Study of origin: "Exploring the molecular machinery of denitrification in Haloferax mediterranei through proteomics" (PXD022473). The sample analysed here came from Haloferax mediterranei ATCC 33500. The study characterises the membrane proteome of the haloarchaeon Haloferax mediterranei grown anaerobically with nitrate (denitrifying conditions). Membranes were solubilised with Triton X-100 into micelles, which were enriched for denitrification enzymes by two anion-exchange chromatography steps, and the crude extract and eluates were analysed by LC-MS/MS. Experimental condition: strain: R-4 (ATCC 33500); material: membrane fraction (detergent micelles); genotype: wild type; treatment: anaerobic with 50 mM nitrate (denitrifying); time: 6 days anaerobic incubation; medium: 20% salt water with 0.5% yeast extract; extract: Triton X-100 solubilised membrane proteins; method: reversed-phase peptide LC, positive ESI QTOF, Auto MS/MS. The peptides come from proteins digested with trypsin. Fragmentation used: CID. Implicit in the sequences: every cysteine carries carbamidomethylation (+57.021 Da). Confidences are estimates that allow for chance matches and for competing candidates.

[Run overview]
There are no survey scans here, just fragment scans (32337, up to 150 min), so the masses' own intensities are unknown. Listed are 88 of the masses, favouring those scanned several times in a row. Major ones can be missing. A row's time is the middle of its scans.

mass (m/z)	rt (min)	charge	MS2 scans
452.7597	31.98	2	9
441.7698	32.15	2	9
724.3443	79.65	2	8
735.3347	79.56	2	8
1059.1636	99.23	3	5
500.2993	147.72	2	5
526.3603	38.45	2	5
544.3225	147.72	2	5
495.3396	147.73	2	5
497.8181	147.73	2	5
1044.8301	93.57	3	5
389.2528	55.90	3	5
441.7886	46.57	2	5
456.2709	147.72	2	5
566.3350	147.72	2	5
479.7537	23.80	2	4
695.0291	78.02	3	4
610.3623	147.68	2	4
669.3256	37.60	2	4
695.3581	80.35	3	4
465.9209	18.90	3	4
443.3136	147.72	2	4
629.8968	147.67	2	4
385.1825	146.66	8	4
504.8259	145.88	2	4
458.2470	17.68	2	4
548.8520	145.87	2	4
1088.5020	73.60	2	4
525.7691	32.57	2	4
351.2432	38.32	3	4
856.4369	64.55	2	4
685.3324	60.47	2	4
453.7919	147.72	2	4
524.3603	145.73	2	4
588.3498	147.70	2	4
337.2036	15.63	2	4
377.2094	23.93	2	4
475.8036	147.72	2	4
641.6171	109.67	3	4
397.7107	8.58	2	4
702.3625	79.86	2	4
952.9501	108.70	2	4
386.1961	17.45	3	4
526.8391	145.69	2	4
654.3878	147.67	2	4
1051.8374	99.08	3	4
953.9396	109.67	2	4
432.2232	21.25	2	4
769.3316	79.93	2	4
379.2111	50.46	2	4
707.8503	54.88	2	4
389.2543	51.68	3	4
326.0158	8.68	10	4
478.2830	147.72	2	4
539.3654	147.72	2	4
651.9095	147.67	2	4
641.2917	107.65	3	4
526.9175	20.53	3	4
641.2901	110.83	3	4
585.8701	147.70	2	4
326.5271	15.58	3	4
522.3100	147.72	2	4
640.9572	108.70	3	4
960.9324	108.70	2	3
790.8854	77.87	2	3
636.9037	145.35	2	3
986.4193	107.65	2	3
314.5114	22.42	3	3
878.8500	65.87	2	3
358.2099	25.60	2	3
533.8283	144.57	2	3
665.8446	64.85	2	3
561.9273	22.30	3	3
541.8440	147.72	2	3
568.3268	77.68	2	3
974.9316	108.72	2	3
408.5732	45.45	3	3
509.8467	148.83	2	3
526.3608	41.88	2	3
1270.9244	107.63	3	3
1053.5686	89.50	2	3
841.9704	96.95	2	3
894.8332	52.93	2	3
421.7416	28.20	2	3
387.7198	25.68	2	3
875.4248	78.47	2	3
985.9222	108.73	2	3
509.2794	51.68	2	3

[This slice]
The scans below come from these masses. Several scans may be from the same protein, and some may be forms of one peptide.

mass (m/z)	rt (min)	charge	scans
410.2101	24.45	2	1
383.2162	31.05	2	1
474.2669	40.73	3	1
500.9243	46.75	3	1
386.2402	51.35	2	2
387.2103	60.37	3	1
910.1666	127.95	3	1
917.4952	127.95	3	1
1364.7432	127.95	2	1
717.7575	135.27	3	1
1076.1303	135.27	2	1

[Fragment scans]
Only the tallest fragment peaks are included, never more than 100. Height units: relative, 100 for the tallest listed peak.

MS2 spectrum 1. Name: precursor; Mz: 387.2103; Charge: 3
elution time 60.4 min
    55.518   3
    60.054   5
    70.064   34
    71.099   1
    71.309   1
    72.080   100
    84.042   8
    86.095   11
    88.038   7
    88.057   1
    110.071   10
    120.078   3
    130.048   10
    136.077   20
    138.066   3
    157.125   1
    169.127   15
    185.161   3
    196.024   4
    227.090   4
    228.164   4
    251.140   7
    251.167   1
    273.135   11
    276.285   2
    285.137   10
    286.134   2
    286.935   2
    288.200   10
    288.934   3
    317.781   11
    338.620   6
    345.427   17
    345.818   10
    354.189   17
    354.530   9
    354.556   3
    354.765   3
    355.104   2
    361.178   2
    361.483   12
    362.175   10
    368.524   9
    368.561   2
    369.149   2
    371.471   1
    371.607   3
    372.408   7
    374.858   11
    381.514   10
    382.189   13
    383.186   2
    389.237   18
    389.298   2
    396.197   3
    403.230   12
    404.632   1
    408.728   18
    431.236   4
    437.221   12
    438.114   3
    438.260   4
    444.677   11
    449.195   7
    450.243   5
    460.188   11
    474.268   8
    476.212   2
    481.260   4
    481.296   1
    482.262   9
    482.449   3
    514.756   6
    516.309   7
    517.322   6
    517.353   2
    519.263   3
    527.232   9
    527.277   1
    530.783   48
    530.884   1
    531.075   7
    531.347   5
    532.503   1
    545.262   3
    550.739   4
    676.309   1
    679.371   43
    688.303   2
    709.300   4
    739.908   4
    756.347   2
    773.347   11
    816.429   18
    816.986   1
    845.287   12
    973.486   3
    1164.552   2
Annotated peaks:
288.200  y2 +LR
403.230  y3 +D
516.309  y4 +I
679.371  y5 +Y
816.429  y6 +H
408.728  y6²⁺
482.262  y7²⁺ +F
530.783  y8²⁺ +P
354.189  y8³⁺
481.260  b4
285.137  FH internal
382.189  PFH internal
70.064  immonium P
72.080  immonium V
86.095  immonium L/I
110.071  immonium H
120.078  immonium F
136.077  immonium Y
Proposed peptide: VPFHYIDLR (0.90)
Source protein: RNA-binding protein (HFX_1257, I3R410)

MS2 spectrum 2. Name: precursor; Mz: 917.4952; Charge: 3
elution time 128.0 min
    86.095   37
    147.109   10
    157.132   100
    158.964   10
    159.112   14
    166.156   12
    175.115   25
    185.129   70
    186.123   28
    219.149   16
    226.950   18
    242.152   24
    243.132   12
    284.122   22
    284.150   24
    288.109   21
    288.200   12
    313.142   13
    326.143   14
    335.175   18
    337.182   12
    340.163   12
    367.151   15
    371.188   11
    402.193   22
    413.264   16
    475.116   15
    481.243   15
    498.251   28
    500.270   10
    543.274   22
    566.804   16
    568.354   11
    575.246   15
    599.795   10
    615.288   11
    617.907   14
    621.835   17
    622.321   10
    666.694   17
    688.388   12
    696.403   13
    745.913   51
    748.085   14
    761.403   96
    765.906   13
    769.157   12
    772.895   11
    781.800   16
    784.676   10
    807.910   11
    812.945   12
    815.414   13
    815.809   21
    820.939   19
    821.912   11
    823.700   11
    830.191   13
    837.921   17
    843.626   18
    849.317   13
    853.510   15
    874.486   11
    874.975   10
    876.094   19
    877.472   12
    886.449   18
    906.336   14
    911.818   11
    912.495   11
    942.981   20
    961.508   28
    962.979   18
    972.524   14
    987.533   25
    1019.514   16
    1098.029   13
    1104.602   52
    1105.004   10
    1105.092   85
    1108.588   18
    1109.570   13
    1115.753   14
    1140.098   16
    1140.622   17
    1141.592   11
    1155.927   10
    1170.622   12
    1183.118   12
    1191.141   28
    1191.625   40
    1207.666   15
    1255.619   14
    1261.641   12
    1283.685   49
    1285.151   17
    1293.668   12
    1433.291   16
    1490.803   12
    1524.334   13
Annotated peaks: nothing assigned
Proposed peptide: no peptide assigned

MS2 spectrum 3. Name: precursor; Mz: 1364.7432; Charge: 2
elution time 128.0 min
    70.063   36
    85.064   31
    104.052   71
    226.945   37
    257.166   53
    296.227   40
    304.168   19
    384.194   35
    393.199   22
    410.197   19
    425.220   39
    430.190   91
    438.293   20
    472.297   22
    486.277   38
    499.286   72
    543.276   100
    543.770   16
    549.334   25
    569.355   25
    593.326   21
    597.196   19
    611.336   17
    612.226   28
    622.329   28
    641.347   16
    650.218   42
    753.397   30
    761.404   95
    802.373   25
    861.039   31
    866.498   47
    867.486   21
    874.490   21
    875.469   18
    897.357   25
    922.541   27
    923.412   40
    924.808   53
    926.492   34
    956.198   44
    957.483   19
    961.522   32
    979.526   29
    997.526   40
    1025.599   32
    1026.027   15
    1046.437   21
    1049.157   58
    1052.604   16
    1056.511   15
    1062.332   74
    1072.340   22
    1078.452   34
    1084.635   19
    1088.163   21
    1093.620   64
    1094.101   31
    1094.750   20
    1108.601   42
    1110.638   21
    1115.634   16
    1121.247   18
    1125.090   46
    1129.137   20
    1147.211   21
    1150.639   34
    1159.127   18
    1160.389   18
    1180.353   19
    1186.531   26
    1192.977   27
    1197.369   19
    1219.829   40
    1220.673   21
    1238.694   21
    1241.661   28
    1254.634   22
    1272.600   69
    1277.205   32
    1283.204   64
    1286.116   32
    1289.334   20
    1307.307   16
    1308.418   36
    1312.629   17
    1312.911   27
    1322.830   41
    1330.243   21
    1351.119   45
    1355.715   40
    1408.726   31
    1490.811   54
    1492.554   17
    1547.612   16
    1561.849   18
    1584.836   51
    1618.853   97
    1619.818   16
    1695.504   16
Annotated peaks:
761.404  y7
874.490  y8 +L
961.522  y9 +S
1108.601  y10 +F
1490.811  y14
1561.849  y15 +A
1618.853  y16 +G
1093.620  y21²⁺
1129.137  y22²⁺ +A
543.276  b6
866.498  b9 +PLI
997.526  b10 +M
1110.638  b11 +I
1238.694  b13 +GA
622.329  b7-H2O
979.526  b10-H2O
1220.673  b13-H2O
1355.715  precursor-H2O²⁺
70.063  immonium P
104.052  immonium M
Proposed peptide: AIGETAPLIMIGAPSVVFSLPTELSSK (0.90)
Source protein: Phosphate transport system permease protein PstA (pstA2, I3R761)

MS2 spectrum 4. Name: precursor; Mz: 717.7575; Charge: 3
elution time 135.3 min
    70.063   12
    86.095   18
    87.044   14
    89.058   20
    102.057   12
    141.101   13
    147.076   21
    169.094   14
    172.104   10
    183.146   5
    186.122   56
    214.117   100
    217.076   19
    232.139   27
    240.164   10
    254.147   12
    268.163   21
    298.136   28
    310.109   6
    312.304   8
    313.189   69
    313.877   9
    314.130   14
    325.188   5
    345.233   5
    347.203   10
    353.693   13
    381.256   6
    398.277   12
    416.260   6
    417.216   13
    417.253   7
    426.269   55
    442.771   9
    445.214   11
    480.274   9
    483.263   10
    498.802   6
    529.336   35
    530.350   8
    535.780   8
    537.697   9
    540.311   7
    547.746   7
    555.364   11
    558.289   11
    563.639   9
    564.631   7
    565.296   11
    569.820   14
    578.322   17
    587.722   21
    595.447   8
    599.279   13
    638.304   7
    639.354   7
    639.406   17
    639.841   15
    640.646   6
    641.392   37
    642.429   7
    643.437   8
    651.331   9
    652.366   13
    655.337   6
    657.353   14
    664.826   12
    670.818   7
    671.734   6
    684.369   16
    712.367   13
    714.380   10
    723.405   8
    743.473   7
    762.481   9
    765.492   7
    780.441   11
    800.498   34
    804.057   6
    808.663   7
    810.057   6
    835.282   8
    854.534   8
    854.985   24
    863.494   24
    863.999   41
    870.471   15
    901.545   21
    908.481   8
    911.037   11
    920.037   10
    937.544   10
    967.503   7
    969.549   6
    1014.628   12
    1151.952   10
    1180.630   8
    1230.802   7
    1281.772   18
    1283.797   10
Annotated peaks:
232.139  y2 +GR
416.260  y4 +AL
529.336  y5 +L
642.429  y6 +I
743.473  y7 +T
800.498  y8 +G
901.545  y9 +T
1014.628  y10 +L
1281.772  y13 +PGI
641.392  y13²⁺
863.494  y17²⁺
920.037  y18²⁺ +I
214.117  b2 +NV
313.189  b3 +V
426.269  b4 +I
652.366  b6 +PE
723.405  b7 +A
870.471  b8 +F
854.985  y17-NH3²⁺
911.037  y18-H2O²⁺
186.122  a2
398.277  a4
268.163  PGI internal
298.136  PEA internal
599.279  PEAFPG internal
70.063  immonium P
86.095  immonium L/I
863.999  y17²⁺ iso1
Proposed peptide: NVVIPEAFPGILTGTILALGR (0.99)
Source protein: Phosphate transport system permease protein PstA (pstA2, I3R761)

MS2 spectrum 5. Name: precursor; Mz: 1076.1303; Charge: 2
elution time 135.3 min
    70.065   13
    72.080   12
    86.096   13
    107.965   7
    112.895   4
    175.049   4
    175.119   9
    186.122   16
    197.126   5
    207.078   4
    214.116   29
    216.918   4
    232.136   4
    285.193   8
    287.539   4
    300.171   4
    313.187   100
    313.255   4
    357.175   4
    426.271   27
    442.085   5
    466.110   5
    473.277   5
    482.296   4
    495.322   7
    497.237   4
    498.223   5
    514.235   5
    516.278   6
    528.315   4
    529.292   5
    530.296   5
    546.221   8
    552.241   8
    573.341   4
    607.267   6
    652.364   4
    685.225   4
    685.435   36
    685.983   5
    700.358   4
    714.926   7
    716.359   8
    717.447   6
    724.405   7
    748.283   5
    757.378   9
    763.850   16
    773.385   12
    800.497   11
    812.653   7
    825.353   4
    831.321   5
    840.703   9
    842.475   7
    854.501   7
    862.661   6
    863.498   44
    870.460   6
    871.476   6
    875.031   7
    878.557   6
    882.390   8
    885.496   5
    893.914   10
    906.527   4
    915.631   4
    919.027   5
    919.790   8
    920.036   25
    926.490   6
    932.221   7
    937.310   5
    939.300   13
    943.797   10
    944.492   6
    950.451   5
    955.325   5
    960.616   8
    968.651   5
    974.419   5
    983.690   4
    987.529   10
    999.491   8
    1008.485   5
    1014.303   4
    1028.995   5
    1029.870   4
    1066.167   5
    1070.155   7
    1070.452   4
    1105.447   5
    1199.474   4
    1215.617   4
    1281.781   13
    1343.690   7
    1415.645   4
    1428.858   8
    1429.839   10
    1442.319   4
The same neutral mass as scan 4, in a different charge state and at about the same time. Recurring here: scan 4's b4, b6, b8, y2, y8, y13, y17²⁺ and y18²⁺.
Annotated peaks:
175.119  y1 +R
232.136  y2 +G
800.497  y8
1281.781  y13
1428.858  y14 +F
714.926  y14²⁺
863.498  y17²⁺ +PEA
920.036  y18²⁺ +I
214.116  b2 +NV
313.187  b3 +V
426.271  b4 +I
652.364  b6 +PE
870.460  b8 +AF
854.501  y17-H2O²⁺
186.122  a2
285.193  a3
842.475  a8
482.296  PGILT internal
70.065  immonium P
72.080  immonium V
86.096  immonium L/I
Proposed peptide: NVVIPEAFPGILTGTILALGR (0.90)
Source protein: Phosphate transport system permease protein PstA (pstA2, I3R761)

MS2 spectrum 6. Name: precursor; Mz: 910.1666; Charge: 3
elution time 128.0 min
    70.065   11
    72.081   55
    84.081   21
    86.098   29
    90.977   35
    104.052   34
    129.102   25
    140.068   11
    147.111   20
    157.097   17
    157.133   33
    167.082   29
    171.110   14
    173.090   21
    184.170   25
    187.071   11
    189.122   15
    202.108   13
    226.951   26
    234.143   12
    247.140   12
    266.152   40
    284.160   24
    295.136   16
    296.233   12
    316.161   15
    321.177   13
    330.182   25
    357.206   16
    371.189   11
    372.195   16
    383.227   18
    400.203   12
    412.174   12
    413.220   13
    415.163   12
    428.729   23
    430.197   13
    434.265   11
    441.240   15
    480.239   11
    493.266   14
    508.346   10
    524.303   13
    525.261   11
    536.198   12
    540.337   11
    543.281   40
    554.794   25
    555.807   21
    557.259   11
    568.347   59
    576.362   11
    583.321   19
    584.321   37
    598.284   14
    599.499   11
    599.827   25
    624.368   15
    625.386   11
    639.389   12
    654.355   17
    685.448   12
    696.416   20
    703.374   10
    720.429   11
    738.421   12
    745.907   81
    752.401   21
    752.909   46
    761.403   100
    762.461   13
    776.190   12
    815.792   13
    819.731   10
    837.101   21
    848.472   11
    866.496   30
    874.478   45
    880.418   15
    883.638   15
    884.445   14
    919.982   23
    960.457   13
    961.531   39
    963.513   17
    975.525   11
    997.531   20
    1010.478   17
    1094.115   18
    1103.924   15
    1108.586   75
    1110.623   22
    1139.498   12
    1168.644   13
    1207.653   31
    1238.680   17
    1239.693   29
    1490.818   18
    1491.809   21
The same neutral mass as scan 3, in a different charge state and at about the same time. Shared peaks include scan 3's b10, b11, b13, y7, y8, y9, y10 and y14.
Annotated peaks:
147.111  y1 +K
234.143  y2 +S
321.177  y3 +S
434.265  y4 +L
761.403  y7 +PTE
874.478  y8 +L
961.531  y9 +S
1108.586  y10 +F
554.794  y10²⁺
1207.653  y11 +V
1490.818  y14 +PSV
745.907  y14²⁺
371.189  b4
543.281  b6 +TA
866.496  b9 +PLI
997.531  b10 +M
1110.623  b11 +I
1238.680  b13 +GA
129.102  y1-H2O
372.195  y7-H2O²⁺
525.261  b6-H2O
848.472  b9-H2O
157.133  a2
266.152  PSV-H2O internal
284.160  PSV internal
383.227  TAPL internal
568.347  PLIMI internal
70.065  immonium P
72.081  immonium V
84.081  immonium K-NH3
86.098  immonium L/I
104.052  immonium M
1491.809  y14 iso1
Proposed peptide: AIGETAPLIMIGAPSVVFSLPTELSSK (0.99)
Source protein: Phosphate transport system permease protein PstA (pstA2, I3R761)

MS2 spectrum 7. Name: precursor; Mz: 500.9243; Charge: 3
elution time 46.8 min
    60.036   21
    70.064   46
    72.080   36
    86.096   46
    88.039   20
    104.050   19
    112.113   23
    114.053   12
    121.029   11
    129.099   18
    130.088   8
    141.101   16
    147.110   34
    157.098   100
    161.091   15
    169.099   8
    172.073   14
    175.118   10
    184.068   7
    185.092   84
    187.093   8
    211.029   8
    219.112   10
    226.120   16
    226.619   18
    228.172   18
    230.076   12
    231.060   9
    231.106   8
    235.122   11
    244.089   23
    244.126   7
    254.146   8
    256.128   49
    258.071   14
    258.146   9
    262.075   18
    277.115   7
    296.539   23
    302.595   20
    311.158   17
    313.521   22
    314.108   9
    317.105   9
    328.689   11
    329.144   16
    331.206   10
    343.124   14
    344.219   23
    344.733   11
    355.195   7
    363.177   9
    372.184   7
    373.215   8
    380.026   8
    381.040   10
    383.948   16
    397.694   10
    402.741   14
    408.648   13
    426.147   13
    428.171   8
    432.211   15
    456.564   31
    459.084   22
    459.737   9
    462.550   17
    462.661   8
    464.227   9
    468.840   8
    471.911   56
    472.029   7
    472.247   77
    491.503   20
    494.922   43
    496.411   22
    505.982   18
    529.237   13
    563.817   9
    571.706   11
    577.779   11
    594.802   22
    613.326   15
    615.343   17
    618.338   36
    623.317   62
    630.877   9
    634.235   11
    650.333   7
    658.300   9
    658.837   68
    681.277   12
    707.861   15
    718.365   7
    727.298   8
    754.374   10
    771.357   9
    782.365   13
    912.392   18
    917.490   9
Annotated peaks:
147.110  y1 +K
344.219  y6²⁺
917.490  y8 +DD
594.802  y11²⁺ +DGV
623.317  y12²⁺ +G
658.837  y13²⁺ +A
471.911  y14³⁺ +P
185.092  b2 +SP
256.128  b3 +A
428.171  b5 +GD
130.088  y1-NH3
650.333  y13-NH3²⁺
681.277  b8-H2O
157.098  a2
494.922  precursor-H2O³⁺
230.076  GDG internal
329.144  GDGV internal
70.064  immonium P
72.080  immonium V
86.096  immonium L/I
88.039  immonium D
472.247  y14³⁺ iso1
Proposed peptide: SPAGDGVDDVKEALK (0.99)
Source protein: Translation initiation factor 2 subunit alpha (eif2A, I3R2C2)

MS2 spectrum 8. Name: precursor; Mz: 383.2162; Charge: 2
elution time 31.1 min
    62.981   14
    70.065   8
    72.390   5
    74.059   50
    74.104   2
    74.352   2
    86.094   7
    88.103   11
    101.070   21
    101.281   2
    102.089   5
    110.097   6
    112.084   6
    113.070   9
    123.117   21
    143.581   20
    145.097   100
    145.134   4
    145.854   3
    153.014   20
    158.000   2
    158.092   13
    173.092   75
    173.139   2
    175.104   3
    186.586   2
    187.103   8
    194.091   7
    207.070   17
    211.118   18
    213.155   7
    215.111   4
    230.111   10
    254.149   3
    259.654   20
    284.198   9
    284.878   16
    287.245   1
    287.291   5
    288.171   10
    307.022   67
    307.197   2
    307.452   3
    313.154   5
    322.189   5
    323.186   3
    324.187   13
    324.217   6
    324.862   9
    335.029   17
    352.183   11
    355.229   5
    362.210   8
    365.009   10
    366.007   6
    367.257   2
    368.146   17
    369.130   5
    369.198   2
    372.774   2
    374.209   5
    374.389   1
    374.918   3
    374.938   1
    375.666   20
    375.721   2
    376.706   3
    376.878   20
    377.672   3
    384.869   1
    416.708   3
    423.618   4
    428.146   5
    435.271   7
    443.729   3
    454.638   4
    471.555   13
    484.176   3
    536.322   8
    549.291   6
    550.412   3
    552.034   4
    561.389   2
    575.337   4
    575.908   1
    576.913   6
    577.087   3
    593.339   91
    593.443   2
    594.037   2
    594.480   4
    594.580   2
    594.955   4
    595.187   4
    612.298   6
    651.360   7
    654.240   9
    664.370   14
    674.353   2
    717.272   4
Annotated peaks:
322.189  y2 +FR
435.271  y3 +I
536.322  y4 +T
593.339  y5 +G
664.370  y6 +A
173.092  b2 +TA
230.111  b3 +G
158.092  y1-NH3
259.654  y4-H2O²⁺
575.337  y5-H2O
288.171  y5-H2O²⁺
313.154  b4-H2O
74.059  a1
145.097  a2
374.209  precursor-H2O²⁺
86.094  immonium L/I
Proposed peptide: TAGTIFR (0.98)
Source protein: Phosphate transport system permease protein PstA (pstA2, I3R761)

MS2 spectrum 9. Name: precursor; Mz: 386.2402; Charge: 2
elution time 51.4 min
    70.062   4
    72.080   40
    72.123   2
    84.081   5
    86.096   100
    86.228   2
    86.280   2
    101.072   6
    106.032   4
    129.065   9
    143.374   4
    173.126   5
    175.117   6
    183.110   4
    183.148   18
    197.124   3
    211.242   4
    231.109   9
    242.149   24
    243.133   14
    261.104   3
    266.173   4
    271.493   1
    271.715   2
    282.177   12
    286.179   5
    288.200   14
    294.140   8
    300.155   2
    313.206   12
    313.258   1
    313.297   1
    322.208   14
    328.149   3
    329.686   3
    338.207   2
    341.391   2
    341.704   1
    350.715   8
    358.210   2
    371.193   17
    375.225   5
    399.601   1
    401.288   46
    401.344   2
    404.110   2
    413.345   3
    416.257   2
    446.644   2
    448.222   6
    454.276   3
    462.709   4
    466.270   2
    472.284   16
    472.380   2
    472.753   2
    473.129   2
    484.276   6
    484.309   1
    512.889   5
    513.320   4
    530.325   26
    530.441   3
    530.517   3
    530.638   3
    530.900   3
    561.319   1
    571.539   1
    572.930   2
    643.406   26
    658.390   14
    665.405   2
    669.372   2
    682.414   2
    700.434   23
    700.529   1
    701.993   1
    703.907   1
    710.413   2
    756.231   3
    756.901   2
Annotated peaks:
175.117  y1 +R
288.200  y2 +I
401.288  y3 +L
530.325  y4 +E
643.406  y5 +L
322.208  y5²⁺
700.434  y6 +G
350.715  y6²⁺
129.065  b2 +AG
242.149  b3 +L
371.193  b4 +E
484.276  b5 +L
313.206  y5-H2O²⁺
682.414  y6-H2O
466.270  b5-H2O
101.072  a2
243.133  LE internal
300.155  GLE internal
86.096  immonium L/I
Proposed peptide: AGLELIR (0.99)
Source protein: MarR family transcriptional regulator (cinR, I3R3K4)

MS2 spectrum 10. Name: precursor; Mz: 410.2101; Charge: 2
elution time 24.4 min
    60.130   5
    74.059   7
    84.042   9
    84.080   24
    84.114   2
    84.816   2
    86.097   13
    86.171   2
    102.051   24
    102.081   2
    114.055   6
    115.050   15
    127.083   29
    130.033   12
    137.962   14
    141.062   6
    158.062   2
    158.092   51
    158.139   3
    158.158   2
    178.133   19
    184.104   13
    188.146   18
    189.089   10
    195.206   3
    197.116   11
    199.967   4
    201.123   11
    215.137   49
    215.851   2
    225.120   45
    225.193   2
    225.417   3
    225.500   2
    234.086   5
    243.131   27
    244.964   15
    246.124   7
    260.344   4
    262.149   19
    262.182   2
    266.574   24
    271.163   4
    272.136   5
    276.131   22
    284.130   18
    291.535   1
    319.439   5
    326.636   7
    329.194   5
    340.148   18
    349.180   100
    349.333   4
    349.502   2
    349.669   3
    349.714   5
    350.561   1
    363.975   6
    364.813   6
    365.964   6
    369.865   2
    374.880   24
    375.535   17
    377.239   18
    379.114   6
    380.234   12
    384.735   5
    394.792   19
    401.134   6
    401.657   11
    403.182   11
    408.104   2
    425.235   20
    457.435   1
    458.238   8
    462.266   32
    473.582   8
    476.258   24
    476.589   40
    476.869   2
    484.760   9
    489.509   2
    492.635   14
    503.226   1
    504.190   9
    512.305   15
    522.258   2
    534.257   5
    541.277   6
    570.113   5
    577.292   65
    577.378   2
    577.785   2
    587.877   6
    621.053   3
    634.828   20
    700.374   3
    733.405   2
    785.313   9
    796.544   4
Annotated peaks:
262.149  y2 +SR
349.180  y3 +S
462.266  y4 +I
577.292  y5 +D
243.131  b2 +EL
158.092  y1-NH3
225.120  b2-H2O
340.148  b3-H2O
215.137  a2
84.042  immonium E-H2O
86.097  immonium L/I
Proposed peptide: ELDISSR (0.35)
Source protein: MarR family transcriptional regulator (cinR, I3R3K4), if the peptide is right

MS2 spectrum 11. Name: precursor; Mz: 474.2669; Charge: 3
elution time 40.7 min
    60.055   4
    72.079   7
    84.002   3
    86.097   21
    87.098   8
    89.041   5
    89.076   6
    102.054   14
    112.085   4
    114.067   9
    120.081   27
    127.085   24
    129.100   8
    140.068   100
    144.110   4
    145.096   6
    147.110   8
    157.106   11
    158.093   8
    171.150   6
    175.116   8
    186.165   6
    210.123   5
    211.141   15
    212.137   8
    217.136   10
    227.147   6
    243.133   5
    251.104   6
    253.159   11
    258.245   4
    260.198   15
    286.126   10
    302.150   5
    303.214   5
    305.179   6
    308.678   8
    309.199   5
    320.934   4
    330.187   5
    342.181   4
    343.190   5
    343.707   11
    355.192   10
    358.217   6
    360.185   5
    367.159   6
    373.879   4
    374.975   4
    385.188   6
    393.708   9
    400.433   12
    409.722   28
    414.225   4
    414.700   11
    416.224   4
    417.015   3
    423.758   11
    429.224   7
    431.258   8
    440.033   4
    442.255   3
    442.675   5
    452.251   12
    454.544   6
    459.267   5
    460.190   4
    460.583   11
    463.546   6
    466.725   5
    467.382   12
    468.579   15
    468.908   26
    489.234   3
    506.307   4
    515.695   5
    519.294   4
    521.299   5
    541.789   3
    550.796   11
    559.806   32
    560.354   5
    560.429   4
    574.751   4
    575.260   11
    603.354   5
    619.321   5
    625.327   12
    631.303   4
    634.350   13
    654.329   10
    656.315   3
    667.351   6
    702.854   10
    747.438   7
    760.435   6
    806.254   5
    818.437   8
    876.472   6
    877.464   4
Annotated peaks: nothing assigned
Proposed peptide: no confident match

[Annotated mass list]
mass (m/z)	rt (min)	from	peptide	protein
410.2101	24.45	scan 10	ELDISSR (only a guess)	cinR, if the peptide is right
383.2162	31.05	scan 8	TAGTIFR	pstA2
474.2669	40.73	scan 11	unlabelled	-
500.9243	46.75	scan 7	SPAGDGVDDVKEALK	eif2A
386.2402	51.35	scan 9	AGLELIR	cinR
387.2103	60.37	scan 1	VPFHYIDLR	RNA-binding protein (I3R410)
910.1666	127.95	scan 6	AIGETAPLIMIGAPSVVFSLPTELSSK	pstA2
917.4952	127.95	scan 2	unlabelled	-
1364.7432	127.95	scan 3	AIGETAPLIMIGAPSVVFSLPTELSSK	pstA2
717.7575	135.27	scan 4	NVVIPEAFPGILTGTILALGR	pstA2
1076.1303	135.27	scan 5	NVVIPEAFPGILTGTILALGR	pstA2

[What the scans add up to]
- Scans 3, 4, 5, 6 and 8: 3 peptides of Phosphate transport system permease protein PstA (pstA2, I3R761). These scans cover residues 19-25 and 441-488 of its 542 residues.